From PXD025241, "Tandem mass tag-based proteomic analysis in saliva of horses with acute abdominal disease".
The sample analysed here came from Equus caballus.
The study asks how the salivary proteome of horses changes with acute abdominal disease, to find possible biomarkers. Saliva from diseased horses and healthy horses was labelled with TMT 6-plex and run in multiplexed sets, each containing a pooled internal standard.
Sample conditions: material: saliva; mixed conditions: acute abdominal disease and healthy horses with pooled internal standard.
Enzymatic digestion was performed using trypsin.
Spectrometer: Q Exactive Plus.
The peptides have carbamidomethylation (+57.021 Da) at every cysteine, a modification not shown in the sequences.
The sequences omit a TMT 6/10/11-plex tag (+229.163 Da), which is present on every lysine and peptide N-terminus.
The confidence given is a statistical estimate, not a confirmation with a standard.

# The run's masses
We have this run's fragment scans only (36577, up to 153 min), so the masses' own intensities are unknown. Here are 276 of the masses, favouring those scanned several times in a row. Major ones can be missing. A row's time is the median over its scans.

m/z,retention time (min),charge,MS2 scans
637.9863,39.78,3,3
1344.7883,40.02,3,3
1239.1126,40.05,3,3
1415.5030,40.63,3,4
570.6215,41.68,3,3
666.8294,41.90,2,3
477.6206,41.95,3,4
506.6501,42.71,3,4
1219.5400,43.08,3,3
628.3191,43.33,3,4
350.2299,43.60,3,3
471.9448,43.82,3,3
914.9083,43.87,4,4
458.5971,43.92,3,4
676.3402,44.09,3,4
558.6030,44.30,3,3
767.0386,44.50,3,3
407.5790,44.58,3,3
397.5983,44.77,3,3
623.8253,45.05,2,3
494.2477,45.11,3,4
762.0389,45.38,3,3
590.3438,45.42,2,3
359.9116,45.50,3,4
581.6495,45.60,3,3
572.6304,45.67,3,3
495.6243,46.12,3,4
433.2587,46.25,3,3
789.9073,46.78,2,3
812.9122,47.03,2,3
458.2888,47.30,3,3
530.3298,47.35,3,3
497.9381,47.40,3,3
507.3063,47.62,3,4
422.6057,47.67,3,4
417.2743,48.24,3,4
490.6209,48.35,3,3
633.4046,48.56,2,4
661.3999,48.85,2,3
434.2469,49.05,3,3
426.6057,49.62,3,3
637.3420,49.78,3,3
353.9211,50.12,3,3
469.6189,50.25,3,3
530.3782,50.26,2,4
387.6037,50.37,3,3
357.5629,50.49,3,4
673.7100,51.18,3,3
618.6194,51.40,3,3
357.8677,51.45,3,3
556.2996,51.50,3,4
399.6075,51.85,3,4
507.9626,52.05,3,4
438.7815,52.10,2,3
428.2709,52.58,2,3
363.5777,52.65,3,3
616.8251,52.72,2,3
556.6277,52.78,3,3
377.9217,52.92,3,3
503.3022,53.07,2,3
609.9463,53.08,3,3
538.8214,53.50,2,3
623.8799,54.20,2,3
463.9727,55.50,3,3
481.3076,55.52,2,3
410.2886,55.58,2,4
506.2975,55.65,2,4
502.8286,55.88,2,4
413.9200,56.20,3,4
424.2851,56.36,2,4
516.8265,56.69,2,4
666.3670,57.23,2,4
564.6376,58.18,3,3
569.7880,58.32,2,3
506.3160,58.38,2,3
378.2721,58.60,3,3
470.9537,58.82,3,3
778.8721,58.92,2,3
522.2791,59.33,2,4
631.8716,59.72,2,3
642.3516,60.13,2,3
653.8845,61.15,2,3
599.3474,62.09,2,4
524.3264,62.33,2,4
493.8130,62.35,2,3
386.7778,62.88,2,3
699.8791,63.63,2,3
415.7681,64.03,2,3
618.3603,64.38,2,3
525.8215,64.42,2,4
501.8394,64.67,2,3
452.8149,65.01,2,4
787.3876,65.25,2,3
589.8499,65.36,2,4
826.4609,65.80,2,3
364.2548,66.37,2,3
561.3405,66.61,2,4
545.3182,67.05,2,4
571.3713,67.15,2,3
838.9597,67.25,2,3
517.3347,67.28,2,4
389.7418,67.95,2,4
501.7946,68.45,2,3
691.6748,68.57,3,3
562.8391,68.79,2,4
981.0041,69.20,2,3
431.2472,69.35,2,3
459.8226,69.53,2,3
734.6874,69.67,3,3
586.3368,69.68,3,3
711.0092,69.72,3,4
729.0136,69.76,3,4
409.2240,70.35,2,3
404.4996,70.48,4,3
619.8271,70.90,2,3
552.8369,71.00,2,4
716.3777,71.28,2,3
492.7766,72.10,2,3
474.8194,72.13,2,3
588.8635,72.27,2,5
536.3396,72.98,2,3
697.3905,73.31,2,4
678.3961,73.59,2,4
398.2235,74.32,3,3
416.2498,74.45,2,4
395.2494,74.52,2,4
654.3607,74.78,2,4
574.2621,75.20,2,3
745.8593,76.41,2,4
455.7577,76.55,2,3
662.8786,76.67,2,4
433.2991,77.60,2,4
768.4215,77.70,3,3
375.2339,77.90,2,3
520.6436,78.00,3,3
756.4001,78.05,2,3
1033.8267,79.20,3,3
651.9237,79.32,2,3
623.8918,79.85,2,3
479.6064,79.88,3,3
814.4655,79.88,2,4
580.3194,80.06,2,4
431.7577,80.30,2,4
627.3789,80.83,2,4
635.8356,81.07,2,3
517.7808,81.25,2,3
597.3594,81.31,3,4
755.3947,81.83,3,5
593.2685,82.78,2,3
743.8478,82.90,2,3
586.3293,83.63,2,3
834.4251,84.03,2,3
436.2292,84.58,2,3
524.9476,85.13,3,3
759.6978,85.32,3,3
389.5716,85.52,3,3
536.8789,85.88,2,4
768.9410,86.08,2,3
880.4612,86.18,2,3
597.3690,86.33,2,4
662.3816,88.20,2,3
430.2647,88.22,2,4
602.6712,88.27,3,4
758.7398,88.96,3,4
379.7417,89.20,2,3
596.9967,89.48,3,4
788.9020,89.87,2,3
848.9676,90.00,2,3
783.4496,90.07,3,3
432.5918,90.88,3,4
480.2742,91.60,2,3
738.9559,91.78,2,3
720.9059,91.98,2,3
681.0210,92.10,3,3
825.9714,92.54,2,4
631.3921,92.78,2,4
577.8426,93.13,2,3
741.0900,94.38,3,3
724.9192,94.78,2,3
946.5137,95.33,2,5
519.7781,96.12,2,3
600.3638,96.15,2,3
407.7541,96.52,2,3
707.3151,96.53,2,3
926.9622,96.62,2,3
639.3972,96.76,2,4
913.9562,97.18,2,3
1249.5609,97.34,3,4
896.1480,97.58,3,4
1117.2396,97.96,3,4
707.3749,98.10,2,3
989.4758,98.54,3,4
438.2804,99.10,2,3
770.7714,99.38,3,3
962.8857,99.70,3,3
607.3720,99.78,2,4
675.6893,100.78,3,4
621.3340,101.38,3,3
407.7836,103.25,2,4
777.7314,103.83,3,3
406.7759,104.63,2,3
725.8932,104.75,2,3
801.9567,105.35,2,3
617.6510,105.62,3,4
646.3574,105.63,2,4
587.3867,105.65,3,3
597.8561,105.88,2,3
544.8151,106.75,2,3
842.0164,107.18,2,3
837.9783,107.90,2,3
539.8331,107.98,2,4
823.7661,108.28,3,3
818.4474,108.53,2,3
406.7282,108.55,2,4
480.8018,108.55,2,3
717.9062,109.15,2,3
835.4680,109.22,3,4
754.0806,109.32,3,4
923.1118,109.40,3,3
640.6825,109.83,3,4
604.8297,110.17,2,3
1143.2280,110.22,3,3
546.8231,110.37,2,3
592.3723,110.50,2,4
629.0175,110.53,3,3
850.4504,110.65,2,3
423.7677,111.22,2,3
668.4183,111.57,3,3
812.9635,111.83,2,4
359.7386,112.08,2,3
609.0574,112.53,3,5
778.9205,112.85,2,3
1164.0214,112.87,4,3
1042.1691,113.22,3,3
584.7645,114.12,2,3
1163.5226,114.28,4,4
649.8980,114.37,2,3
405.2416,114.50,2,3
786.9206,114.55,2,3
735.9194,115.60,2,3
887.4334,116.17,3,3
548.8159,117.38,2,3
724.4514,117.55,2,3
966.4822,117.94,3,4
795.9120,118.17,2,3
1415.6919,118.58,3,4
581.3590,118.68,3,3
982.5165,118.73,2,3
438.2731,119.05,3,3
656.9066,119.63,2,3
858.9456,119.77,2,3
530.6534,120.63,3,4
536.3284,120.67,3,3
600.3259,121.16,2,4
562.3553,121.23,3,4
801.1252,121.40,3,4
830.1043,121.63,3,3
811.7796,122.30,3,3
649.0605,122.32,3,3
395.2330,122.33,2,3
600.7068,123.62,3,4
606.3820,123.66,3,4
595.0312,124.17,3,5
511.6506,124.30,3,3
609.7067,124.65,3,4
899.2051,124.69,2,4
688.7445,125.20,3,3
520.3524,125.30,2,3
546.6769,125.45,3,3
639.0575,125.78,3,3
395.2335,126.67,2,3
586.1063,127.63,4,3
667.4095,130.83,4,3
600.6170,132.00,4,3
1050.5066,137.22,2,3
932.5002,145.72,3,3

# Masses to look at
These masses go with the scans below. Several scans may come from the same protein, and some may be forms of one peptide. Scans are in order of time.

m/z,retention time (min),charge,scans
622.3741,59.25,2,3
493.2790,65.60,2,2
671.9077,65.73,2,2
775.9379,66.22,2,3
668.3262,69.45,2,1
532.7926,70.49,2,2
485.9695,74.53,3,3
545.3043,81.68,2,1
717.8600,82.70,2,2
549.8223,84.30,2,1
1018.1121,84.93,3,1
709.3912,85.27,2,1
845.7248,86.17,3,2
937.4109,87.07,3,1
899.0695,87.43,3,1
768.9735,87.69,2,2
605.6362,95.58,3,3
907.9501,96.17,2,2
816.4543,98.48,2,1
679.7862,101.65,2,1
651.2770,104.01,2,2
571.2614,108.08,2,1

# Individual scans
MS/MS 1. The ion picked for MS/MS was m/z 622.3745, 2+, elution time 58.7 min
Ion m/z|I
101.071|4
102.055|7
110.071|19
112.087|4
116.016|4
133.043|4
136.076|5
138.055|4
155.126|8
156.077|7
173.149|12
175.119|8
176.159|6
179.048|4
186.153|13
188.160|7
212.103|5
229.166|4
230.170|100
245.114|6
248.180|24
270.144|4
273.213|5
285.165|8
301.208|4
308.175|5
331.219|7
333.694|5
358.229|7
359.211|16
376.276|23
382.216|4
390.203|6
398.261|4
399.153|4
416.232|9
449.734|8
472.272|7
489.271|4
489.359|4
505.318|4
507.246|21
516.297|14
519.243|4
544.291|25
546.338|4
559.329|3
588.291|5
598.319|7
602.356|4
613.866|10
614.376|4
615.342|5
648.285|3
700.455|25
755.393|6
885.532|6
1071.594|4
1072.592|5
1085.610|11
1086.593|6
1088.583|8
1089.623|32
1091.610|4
Candidates:
* EGQPNLK	90%
Matched peaks:
tag ion	230.170
y4	700.455
b3	544.291
y1	376.276
b1	359.211
a3	516.297
precursor-NH3²⁺	613.866
b2	416.232
a1	331.219
immonium E	102.055
y6	885.532
b5	755.393
immonium Q	101.071
y2	489.359

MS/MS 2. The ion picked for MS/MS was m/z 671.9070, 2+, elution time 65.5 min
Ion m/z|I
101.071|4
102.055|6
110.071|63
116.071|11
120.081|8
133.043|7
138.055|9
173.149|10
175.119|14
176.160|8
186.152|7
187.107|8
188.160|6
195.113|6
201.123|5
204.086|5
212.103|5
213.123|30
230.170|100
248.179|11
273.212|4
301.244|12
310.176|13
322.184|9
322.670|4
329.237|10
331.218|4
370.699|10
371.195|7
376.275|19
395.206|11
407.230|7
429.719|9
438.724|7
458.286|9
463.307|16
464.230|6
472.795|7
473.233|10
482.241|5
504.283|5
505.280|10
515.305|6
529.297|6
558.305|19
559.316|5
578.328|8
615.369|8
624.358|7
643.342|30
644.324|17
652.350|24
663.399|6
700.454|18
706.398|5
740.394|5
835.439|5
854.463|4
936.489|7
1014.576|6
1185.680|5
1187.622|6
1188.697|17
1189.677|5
Compared with scan 1, this peptide measures about 99.07 Da heavier. Shared peaks include that scan's y1 and y4. Moved by the same mass: that scan's b1 to 458.286 (b2 here), b2 to 515.305 (b3 here), b5 to 854.463 (b6 here).
Candidates:
* VEGQPNLK	80%
Matched peaks:
tag ion	230.170
y1	376.275
y4	700.454
a1	301.244
b1	329.237
b2	458.286
y7	1014.576
immonium E	102.055
b3	515.305
precursor-NH3²⁺	663.399
immonium Q	101.071
b6	854.463

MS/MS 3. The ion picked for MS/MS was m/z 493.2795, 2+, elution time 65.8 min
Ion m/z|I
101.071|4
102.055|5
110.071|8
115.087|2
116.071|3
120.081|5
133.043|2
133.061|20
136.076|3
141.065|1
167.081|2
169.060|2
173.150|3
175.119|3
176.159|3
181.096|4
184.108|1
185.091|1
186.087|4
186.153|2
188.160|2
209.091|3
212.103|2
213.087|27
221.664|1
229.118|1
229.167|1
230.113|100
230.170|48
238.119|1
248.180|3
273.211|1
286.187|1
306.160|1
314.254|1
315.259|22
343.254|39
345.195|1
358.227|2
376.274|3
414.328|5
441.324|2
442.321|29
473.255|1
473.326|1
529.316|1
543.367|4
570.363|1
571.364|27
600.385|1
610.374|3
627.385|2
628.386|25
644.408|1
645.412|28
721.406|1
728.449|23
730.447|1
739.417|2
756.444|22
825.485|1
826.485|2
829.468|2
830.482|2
Candidates:
* IVEGQPN	99%
Matched peaks:
y2	230.113
tag ion	230.170
b1	343.254
b2	442.321
y2-NH3	213.087
b3	571.364
b4	628.386
a5	728.449
b5	756.444
a1	315.259
y1	133.061
immonium E	102.055
a2	414.328
a3	543.367
int GQ	186.087
immonium Q	101.071
b4-H2O	610.374
b5-NH3	739.417
y2-H2O	212.103
int VE	229.118

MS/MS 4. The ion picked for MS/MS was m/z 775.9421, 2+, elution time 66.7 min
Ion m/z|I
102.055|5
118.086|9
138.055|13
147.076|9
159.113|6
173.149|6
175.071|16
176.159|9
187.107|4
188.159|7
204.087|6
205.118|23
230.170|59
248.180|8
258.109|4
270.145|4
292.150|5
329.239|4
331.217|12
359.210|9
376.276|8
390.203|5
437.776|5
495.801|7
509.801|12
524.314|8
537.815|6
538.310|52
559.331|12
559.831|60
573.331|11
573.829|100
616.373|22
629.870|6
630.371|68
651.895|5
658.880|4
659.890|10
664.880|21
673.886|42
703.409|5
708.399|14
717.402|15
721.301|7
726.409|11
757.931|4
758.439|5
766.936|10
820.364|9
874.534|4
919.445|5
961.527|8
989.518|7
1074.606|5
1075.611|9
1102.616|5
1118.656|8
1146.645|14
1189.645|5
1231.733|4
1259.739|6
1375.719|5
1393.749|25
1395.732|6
Candidates:
* EKGTGSGALSSV	99%
Matched peaks:
b8²⁺	573.829
b9²⁺	630.371
tag ion	230.170
b7²⁺	538.310
b10²⁺	673.886
y2	205.118
b10-H2O²⁺	664.880
int SS	175.071
b11²⁺	717.402
b8	1146.645
b11-H2O²⁺	708.399
a1	331.217
b6²⁺	509.801
precursor-H2O²⁺	766.936
b1	359.210
b7	1075.611
int SS-CO	147.076
y1	118.086
a8	1118.656
b9	1259.739
immonium E	102.055
y3	292.150
y2-H2O	187.107
a9	1231.733
b4	874.534

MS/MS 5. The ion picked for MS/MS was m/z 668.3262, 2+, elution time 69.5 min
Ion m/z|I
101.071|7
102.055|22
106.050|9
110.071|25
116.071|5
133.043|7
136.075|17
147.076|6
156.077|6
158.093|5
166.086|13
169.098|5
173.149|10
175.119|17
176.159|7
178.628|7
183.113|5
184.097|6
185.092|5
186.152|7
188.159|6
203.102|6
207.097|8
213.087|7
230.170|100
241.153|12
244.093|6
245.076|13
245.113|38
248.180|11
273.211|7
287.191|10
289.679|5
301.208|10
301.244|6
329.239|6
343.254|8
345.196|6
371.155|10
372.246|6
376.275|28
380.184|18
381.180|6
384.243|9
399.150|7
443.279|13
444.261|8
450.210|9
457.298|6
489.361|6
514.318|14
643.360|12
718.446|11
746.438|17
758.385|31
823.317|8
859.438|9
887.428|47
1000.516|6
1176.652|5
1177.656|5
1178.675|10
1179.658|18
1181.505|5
Candidates:
* AAAAEDEIETS	99%
Matched peaks:
tag ion	230.170
b7	887.428
b6	758.385
immonium E	102.055
b4	514.318
b3	443.279
b5	643.360
b1	301.208
a7	859.438
y1	106.050
y2	207.097
a1	273.211
b8	1000.516
b2	372.246

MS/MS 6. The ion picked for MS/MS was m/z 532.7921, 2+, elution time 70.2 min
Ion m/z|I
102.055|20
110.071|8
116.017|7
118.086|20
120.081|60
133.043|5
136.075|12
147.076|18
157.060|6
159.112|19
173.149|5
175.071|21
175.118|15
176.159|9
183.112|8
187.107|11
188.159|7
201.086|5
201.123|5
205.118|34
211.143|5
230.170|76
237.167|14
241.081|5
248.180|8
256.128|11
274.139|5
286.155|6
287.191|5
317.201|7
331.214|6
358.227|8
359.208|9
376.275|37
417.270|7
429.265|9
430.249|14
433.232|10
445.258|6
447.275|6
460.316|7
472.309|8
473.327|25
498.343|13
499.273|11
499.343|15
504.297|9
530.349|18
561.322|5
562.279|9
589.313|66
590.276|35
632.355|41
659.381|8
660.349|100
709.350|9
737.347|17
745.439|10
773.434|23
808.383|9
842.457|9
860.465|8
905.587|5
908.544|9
Compared with scan 4, the neutral mass is about 486.30 Da lighter. Recurring here: scan 4's y1 and y2. Shifted by that mass: that scan's b7 to 589.313 (b5 here), b8 to 660.349 (b6 here), b9 to 773.434 (b7 here).
Candidates:
* GTGSGALSSV	99%
Matched peaks:
b6	660.349
tag ion	230.170
b5	589.313
a6	632.355
y2	205.118
b7	773.434
y1	118.086
y2-H2O	187.107
a7	745.439
b8-H2O	842.457
b8	860.465
b3	445.258
b1	287.191
y3-H2O	274.139
a5	561.322

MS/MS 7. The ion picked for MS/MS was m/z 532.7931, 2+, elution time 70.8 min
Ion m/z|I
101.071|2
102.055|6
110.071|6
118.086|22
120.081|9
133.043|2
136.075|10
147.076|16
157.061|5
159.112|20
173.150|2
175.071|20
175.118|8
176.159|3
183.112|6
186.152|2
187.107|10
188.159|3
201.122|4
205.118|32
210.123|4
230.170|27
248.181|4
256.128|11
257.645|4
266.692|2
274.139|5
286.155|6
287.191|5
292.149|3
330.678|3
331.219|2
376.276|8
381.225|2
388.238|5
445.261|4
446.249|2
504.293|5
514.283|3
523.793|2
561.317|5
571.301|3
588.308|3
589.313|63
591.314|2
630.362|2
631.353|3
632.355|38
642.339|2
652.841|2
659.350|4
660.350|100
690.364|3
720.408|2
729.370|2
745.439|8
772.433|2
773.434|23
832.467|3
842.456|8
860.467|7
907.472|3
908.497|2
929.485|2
The same precursor as scan 6. The peaks in common include scan 6's b1, b3, b5, b6, b7, b8, y1 and y2.
Candidates:
* GTGSGALSSV	99%
Matched peaks:
b6	660.350
b5	589.313
a6	632.355
y2	205.118
tag ion	230.170
b7	773.434
y1	118.086
int SS	175.071
int SS-CO	147.076
y2-H2O	187.107
a7	745.439
b8-H2O	842.456
b8	860.467
int LS-H2O	183.112
int SS-H2O	157.061
a5	561.317
y3-H2O	274.139
b2	388.238
b1	287.191
int LS	201.122
b3	445.261
a8	832.467
b4-H2O	514.283
b5-H2O	571.301
y3	292.149
b9-H2O	929.485
b6-H2O	642.339

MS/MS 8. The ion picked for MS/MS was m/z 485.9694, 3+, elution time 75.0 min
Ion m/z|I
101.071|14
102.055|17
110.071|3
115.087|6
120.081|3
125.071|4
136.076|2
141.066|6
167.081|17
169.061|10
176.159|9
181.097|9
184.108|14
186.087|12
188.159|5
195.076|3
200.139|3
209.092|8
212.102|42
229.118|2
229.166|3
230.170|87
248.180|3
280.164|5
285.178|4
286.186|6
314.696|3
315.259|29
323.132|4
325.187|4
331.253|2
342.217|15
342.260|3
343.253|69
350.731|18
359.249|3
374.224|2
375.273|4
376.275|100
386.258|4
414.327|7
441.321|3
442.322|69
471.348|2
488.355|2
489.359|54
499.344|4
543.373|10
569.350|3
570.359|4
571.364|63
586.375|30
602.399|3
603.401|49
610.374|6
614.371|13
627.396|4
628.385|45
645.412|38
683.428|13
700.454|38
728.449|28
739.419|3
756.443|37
Against scan 1, this peptide measures about 212.15 Da heavier. Recurring here: scan 1's y1, y2 and y4. Shifted by that mass: that scan's b1 to 571.364 (b3 here), b2 to 628.385 (b4 here), b3 to 756.443 (b5 here).
Candidates:
* IVEGQPNLK	99%
Matched peaks:
y1	376.275
tag ion	230.170
b1	343.253
b2	442.322
b3	571.364
y2	489.359
y3	603.401
b4	628.385
int PN	212.102
y4	700.454
b5	756.443
y3-NH3	586.375
a1	315.259
precursor²⁺	728.449
y4²⁺	350.731
immonium E	102.055
y4-NH3²⁺	342.217
immonium Q	101.071
int PN-CO	184.108
y4-NH3	683.428
int GQ	186.087
a3	543.373
a2	414.327
b4-H2O	610.374
int PNL	325.187
b5-NH3	739.419
y1-NH3	359.249
int VE	229.118
y2-H2O	471.348

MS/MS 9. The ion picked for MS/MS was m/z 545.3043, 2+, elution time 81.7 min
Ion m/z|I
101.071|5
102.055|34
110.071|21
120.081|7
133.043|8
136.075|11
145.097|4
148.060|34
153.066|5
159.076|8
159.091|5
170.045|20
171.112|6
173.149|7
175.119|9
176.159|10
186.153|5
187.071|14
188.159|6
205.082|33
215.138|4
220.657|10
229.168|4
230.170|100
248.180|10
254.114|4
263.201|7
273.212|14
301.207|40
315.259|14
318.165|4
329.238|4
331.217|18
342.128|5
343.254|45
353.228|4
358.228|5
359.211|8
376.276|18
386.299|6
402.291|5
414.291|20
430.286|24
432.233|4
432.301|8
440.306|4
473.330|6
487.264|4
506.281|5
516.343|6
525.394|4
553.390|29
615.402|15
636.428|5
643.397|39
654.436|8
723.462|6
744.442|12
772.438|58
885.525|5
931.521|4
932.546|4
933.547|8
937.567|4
Candidates:
* TVNVELGE	99%
Matched peaks:
tag ion	230.170
b5	772.438
b4	643.397
y1	148.060
immonium E	102.055
y2	205.082
b2	430.286
b1	331.217
a4	615.402
y2-H2O	187.071
a5	744.442
a2	402.291
b6	885.525
y3	318.165

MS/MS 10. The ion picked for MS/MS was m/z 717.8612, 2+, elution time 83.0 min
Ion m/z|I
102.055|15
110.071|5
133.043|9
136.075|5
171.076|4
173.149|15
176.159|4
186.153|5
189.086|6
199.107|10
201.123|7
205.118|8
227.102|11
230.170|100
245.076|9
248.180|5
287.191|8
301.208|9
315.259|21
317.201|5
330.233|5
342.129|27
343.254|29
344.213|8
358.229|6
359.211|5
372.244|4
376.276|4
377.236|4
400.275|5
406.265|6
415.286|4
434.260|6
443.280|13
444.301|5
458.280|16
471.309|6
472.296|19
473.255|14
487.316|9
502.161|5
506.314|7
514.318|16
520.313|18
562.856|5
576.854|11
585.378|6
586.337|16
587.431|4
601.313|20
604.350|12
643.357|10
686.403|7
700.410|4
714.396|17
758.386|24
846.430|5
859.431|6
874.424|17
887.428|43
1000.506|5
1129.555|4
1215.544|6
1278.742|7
Against scan 5, this peptide measures about 99.07 Da heavier. Shared peaks include that scan's b1, b2, b3, b4, b5, b6, b7 and b8. Shifted by that mass: that scan's y1 to 205.118 (y2 here).
Candidates:
* AAAAEDEIETSV	99%
Matched peaks:
tag ion	230.170
b7	887.428
b6	758.386
b4	514.318
immonium E	102.055
b3	443.280
b5	643.357
b1	301.208
y2	205.118
a7	859.431
b8	1000.506
a3	415.286
b9	1129.555
b2	372.244

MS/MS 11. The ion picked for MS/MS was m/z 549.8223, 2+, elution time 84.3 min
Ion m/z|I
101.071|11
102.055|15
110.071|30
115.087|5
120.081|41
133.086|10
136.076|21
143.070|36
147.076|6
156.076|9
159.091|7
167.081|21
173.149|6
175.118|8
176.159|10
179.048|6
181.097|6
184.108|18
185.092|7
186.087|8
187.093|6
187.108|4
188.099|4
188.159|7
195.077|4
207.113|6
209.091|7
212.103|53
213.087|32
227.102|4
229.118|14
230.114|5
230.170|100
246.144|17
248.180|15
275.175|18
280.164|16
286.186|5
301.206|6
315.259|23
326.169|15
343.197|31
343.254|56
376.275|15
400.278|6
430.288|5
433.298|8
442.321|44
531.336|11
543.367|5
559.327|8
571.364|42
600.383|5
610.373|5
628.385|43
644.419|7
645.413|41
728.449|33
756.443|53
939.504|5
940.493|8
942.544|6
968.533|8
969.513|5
Compared with scan 3, this peptide measures about 113.09 Da heavier. Recurring here: scan 3's b1, b2, b3, b4 and b5. Moved by the same mass: that scan's y1 to 246.144 (y2 here), y2 to 343.197 (y3 here).
Candidates:
* IVEGQPNL	99%
Matched peaks:
tag ion	230.170
b1	343.254
b5	756.443
b2	442.321
b4	628.385
b3	571.364
a5	728.449
y3	343.197
a1	315.259
y2	246.144
y3-NH3	326.169
immonium E	102.055
y2-NH3	229.118
immonium Q	101.071
a3	543.367
b4-H2O	610.373

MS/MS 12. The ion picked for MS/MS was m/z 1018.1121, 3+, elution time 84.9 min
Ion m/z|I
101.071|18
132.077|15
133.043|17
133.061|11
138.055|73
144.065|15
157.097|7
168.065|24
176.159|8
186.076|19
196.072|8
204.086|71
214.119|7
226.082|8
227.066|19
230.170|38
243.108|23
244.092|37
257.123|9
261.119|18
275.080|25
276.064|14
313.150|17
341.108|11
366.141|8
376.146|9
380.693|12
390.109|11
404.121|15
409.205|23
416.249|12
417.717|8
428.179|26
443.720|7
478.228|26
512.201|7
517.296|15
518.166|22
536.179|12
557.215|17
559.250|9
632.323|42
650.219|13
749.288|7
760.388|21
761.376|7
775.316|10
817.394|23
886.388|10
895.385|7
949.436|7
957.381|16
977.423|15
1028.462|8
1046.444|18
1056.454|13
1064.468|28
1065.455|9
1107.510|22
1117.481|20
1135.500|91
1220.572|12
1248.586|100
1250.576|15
Candidates:
* WTDQGCSALPSQDEGSGQAVVNCDQN	99%
Matched peaks:
b9	1248.586
b8	1135.500
b3	632.323
tag ion	230.170
y2-NH3	244.092
b7	1064.468
int PSQD	428.179
int NC	275.080
y2-H2O	243.108
a8	1107.510
y4-H2O	518.166
b4	760.388
b8-H2O	1117.481
immonium Q	101.071
y2	261.119
immonium C(cam)	133.043
int PSQ	313.150
b2	517.296
int CDQ	404.121
int CD	276.064
y5	650.219
y4	536.179
b1	416.249
y1	133.061
int NCD	390.109
y3	376.146
int GQA	257.123
int VN	214.119
y6	749.288

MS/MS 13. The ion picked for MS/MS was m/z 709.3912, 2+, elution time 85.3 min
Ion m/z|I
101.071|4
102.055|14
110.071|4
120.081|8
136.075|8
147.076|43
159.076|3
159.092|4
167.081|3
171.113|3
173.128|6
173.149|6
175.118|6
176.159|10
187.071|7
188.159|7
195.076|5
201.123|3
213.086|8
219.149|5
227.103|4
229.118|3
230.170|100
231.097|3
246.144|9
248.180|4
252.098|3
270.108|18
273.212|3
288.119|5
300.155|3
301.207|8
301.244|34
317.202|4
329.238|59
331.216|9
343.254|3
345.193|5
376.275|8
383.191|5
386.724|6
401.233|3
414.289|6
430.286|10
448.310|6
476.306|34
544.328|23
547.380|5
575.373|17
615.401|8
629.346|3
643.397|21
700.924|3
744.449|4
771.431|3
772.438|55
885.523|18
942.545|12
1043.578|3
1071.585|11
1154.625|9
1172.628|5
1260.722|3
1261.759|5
Against scan 9, the neutral mass is about 328.17 Da heavier. Shared peaks include scan 9's b1, b2, b4, b5 and b6.
Candidates:
* TVNVELGETVQ	99%
Matched peaks:
tag ion	230.170
b5	772.438
y1	147.076
b3	544.328
b4	643.397
b6	885.523
int GET-H2O	270.108
immonium E	102.055
b7	942.545
b8	1071.585
b2	430.286
b9-H2O	1154.625
y2	246.144
b1	331.216
a4	615.401
int GET	288.119
b9	1172.628
immonium Q	101.071
y2-NH3	229.118
int ELG	300.155

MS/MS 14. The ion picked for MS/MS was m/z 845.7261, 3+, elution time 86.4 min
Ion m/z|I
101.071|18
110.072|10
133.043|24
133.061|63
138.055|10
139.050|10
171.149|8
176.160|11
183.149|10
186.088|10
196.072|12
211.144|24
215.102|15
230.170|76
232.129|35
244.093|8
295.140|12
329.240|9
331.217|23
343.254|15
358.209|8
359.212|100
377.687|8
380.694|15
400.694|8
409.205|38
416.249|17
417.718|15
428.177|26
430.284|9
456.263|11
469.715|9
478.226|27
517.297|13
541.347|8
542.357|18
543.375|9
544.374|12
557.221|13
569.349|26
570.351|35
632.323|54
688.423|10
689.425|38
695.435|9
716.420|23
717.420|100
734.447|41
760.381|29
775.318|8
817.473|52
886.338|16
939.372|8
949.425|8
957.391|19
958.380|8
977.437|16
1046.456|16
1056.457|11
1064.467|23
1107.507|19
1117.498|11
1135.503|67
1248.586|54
Relative to scan 12, this peptide measures about 517.16 Da lighter. The peaks in common include that scan's b1, b2, b3, b4, b7, b8, b9 and y1. Moved by the same mass: scan 12's y6 to 232.129 (y2 here).
Candidates:
* WTDQGCSALPSQDEGSGQAVVN	90%
Matched peaks:
tag ion	230.170
b8	1135.503
y1	133.061
b9	1248.586
b3	632.323
y2	232.129
b4	760.381
int PSQD	428.177
immonium C(cam)	133.043
b7	1064.467
a8	1107.507
immonium Q	101.071
b1	416.249
b7-H2O	1046.456
b6	977.437
y2-NH3	215.102
int PSQDE	557.221
b2	517.297
b8-H2O	1117.498

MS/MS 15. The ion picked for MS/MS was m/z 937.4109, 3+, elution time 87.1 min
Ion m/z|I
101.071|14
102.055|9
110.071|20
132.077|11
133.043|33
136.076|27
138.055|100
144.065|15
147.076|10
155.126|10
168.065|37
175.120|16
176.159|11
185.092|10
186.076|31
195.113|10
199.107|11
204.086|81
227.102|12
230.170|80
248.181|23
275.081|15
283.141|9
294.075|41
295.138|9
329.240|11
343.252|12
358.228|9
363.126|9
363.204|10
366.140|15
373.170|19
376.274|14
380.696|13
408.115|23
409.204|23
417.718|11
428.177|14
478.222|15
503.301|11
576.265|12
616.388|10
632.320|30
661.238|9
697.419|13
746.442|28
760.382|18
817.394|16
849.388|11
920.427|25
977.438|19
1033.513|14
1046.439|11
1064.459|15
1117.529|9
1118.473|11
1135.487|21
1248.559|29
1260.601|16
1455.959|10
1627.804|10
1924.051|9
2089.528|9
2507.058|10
Compared with scan 12, the neutral mass is about 242.10 Da lighter. Shared peaks include that scan's b3, b4, b7, b8 and b9. Moved by the same mass: that scan's y4 to 294.075 (y2 here), y5 to 408.115 (y3 here).
Candidates:
* WTDQGCSALPSQDEGSGQAVVNCD	90%
Matched peaks:
tag ion	230.170
y2	294.075
immonium C(cam)	133.043
b3	632.320
b9	1248.559
y3	408.115
b8	1135.487
b6	977.438
b4	760.382
b5	817.394
b7	1064.459
immonium Q	101.071
b7-H2O	1046.439
b8-NH3	1118.473
immonium E	102.055

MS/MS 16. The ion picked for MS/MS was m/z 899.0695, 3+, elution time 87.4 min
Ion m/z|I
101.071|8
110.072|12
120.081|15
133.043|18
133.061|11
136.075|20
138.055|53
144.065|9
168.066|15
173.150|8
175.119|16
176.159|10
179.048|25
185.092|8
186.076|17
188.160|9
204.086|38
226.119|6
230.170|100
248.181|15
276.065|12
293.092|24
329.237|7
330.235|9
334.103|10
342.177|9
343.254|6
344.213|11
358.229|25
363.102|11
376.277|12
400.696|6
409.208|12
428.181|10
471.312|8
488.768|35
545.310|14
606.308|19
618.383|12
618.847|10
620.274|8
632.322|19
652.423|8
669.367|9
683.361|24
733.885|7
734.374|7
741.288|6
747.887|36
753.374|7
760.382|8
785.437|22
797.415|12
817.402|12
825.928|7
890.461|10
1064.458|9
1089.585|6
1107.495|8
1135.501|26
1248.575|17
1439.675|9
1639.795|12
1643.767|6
Compared with scan 15, this peptide measures about 115.02 Da lighter. Shared peaks include that scan's b3, b4, b5, b7, b8 and b9. Moved by the same mass: scan 15's y2 to 179.048 (y1 here), y3 to 293.092 (y2 here).
Candidates:
* WTDQGCSALPSQDEGSGQAVVNC	90%
Matched peaks:
tag ion	230.170
b8	1135.501
y1	179.048
y2	293.092
b3	632.322
immonium C(cam)	133.043
b9	1248.575
y2-NH3	276.065
b5	817.402
b7	1064.458
b4	760.382
immonium Q	101.071

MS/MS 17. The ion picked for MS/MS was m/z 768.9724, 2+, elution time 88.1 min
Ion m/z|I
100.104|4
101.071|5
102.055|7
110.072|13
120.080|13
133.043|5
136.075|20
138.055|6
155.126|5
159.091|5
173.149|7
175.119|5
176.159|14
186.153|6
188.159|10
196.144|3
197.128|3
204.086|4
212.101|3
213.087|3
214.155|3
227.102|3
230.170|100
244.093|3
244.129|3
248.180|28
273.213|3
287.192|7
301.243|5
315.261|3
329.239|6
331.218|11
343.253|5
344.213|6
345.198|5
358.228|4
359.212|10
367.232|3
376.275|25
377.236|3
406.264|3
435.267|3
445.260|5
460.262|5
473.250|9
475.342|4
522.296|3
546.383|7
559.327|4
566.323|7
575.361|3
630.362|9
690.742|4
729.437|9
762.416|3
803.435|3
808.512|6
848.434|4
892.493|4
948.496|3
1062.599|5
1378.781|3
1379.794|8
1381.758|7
Candidates:
* ETVAVYVAVK	99%
Matched peaks:
tag ion	230.170
y1	376.275
immonium Y	136.075
a1	331.218
b1	359.212
b4	630.362
b5	729.437
y3	546.383
immonium E	102.055
y5	808.512
b2	460.262
b8	1062.599
b3	559.327
y2	475.342
b6	892.493

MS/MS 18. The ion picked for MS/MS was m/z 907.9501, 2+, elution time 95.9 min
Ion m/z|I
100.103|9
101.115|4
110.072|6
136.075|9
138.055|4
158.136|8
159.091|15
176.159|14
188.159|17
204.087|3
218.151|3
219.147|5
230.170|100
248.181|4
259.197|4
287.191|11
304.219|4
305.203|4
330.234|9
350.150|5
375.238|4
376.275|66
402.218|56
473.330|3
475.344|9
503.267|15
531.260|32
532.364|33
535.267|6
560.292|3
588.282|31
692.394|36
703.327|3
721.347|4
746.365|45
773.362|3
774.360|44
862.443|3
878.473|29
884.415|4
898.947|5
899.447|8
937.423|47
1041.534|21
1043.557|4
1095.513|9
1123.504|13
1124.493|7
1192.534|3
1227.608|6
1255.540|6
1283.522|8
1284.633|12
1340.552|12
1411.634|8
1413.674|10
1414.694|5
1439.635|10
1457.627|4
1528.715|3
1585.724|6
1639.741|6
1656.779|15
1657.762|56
Candidates:
* GDEGWYWCGVK	99%
Matched peaks:
tag ion	230.170
y1	376.275
b2	402.218
b6	937.423
a5	746.365
b5	774.360
y4	692.394
y3	532.364
b3	531.260
b4	588.282
y5	878.473
y6	1041.534
immonium W	159.091
a3	503.267
b7	1123.504
y8	1284.633
b9	1340.552
b1	287.191
y9	1413.674
y2	475.344
a7	1095.513
immonium Y	136.075
precursor-H2O²⁺+i	899.447
b8	1283.522
a8	1255.540
y7	1227.608
precursor-H2O²⁺	898.947
int WY	350.150
a1	259.197
y10	1528.715

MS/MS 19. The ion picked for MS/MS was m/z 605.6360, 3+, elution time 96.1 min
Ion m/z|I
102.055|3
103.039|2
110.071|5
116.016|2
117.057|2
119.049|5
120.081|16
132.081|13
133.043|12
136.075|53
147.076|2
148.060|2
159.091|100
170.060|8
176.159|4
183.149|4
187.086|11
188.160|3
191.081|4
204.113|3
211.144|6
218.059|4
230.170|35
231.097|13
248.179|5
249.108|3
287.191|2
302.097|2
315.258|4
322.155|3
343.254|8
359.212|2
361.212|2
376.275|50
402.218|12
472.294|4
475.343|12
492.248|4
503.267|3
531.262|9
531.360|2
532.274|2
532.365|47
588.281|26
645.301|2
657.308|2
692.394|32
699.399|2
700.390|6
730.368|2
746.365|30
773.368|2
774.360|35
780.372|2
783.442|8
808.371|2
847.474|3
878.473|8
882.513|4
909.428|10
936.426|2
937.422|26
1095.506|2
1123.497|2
The same neutral mass as scan 18, in a different charge state and at about the same time. Shared peaks include that scan's b5, b6, b7, y1, y2, y3, y4 and y5.
Candidates:
* GDEGWYWCGVK	99%
Matched peaks:
immonium W	159.091
immonium Y	136.075
y1	376.275
y3	532.365
tag ion	230.170
b5	774.360
y4	692.394
a5	746.365
b4	588.281
b6	937.422
b2	402.218
y2	475.343
immonium C(cam)	133.043
a6	909.428
b3	531.262
y5	878.473
int CG	218.059
immonium E	102.055
a3	503.267
b7	1123.497
a7	1095.506
int DEG	302.097
b1	287.191

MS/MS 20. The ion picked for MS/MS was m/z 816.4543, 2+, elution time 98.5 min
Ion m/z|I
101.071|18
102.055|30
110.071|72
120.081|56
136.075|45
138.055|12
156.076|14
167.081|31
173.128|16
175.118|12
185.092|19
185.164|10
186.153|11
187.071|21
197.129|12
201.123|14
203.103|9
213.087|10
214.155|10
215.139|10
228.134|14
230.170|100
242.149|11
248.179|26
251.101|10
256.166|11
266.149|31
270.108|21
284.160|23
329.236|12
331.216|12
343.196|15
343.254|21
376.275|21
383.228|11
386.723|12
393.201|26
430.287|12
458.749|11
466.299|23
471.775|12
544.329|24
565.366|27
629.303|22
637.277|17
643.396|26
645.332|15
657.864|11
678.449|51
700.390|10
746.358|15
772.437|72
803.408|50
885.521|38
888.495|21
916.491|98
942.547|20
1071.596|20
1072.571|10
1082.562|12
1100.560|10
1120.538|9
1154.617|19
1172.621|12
Relative to scan 13, this peptide measures about 214.13 Da heavier. Shared peaks include scan 13's b2, b3, b4, b5, b6, b7, b8 and b9.
Candidates:
* TVNVELGETVQLT	99%
Matched peaks:
tag ion	230.170
b5	772.437
b6	885.521
y1-H2O	102.055
b4	643.396
b3	544.329
b8	1071.596
b7	942.547
b9-H2O	1154.617
immonium Q	101.071
y3-H2O	343.196
b9	1172.621
b2	430.287
b1	331.216
y2-H2O	215.139

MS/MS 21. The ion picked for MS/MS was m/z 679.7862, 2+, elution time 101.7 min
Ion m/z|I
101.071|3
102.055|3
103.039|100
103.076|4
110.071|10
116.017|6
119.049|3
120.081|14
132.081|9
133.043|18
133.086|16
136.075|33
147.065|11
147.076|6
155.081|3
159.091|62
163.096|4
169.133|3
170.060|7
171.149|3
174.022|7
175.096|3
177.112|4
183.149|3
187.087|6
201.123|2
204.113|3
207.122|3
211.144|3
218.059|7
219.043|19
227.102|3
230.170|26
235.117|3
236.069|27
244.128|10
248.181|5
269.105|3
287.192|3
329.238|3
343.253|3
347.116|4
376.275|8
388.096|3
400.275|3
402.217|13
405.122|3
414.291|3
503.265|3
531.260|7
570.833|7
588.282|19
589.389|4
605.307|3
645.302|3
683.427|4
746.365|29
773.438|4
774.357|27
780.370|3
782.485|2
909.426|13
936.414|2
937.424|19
Relative to scan 18, the neutral mass is about 456.33 Da lighter. The peaks in common include that scan's b1, b2, b3, b4, b5 and b6. Shifted by that mass: scan 18's y4 to 236.069 (y2 here).
Candidates:
* GDEGWYWCG	99%
Matched peaks:
immonium W	159.091
immonium Y	136.075
a5	746.365
y2	236.069
b5	774.357
tag ion	230.170
b4	588.282
b6	937.424
immonium C(cam)	133.043
a6	909.426
b2	402.217
y2-H2O	218.059
b3	531.260
immonium E	102.055
a3	503.265
b1	287.192

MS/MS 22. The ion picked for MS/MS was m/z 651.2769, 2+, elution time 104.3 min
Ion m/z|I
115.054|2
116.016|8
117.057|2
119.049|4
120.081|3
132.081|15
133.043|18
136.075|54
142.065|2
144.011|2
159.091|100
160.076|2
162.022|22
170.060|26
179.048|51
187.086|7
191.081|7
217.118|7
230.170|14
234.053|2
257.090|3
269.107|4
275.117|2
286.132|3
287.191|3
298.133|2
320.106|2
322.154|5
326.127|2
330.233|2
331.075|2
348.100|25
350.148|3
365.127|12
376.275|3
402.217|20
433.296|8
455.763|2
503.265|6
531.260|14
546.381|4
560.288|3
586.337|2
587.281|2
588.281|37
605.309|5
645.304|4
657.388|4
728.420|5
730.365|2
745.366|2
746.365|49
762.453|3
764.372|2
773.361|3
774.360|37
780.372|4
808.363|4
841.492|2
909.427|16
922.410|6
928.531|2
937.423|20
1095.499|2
Relative to scan 21, the neutral mass is about 57.02 Da lighter. Recurring here: scan 21's b1, b2, b3, b4, b5 and b6. Shifted by that mass: scan 21's y2 to 179.048 (y1 here).
Candidates:
* GDEGWYWC	99%
Matched peaks:
immonium W	159.091
immonium Y	136.075
y1	179.048
a5	746.365
b5	774.360
b4	588.281
b6	937.423
b2	402.217
immonium C(cam)	133.043
a6	909.427
b3	531.260
tag ion	230.170
y2	365.127
a3	503.265
int WY-CO	322.154
a4	560.288
int WY	350.148
b1	287.191

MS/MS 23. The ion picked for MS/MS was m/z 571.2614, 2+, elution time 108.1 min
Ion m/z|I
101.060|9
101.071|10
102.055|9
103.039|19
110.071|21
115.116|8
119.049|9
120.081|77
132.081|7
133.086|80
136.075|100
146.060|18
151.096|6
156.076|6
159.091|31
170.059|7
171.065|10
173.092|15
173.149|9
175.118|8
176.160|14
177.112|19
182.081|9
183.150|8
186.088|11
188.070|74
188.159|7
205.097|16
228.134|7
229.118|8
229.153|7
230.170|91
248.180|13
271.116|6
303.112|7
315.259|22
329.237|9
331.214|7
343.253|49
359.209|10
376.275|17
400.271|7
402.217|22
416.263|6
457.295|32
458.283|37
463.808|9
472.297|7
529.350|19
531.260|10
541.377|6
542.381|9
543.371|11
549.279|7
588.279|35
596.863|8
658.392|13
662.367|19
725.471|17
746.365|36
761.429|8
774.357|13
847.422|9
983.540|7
Relative to scan 22, this peptide measures about 160.03 Da lighter. Shared peaks include that scan's b2, b3, b4 and b5. Moved by the same mass: that scan's y2 to 205.097 (y1 here).
Candidates:
* GDEGWYW	55%
Matched peaks:
immonium Y	136.075
tag ion	230.170
a5	746.365
b4	588.279
immonium W	159.091
b2	402.217
y1	205.097
b5	774.357
b3	531.260
immonium E	102.055

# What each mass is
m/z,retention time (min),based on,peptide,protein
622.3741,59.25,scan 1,EGQPNLK,PIGR
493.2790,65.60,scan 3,IVEGQPN,PIGR
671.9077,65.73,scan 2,VEGQPNLK (uncertain),"PIGR, if the peptide is right"
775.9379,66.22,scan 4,EKGTGSGALSSV,PIGR
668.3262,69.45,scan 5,AAAAEDEIETS,PIGR
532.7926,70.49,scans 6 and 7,GTGSGALSSV,PIGR
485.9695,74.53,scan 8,IVEGQPNLK,PIGR
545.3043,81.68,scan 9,TVNVELGE,PIGR
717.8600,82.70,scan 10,AAAAEDEIETSV,PIGR
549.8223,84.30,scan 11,IVEGQPNL,PIGR
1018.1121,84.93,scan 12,WTDQGCSALPSQDEGSGQAVVNCDQN,PIGR
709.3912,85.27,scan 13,TVNVELGETVQ,PIGR
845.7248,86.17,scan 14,WTDQGCSALPSQDEGSGQAVVN,PIGR
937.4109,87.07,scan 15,WTDQGCSALPSQDEGSGQAVVNCD,PIGR
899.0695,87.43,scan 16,WTDQGCSALPSQDEGSGQAVVNC,PIGR
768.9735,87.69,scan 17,ETVAVYVAVK,PIGR
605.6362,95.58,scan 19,GDEGWYWCGVK,PIGR
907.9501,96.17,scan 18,GDEGWYWCGVK,PIGR
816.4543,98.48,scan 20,TVNVELGETVQLT,PIGR
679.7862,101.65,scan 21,GDEGWYWCG,PIGR
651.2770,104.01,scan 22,GDEGWYWC,PIGR
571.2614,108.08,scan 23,GDEGWYW (uncertain),"PIGR, if the peptide is right"

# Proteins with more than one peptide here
- Scans 1, 3, 4, 5, 6, 7, 8, 9, 10, 11, 12, 13, 14, 15, 16, 17, 18, 19, 20, 21 and 22: 19 peptides of Polymeric immunoglobulin receptor (PIGR, A0A9L0T780). These scans cover residues 559-567, 571-583, 600-625, 639-649, 656-677 and 679-690 of its 862 residues. Scans 2 and 23 may belong here too.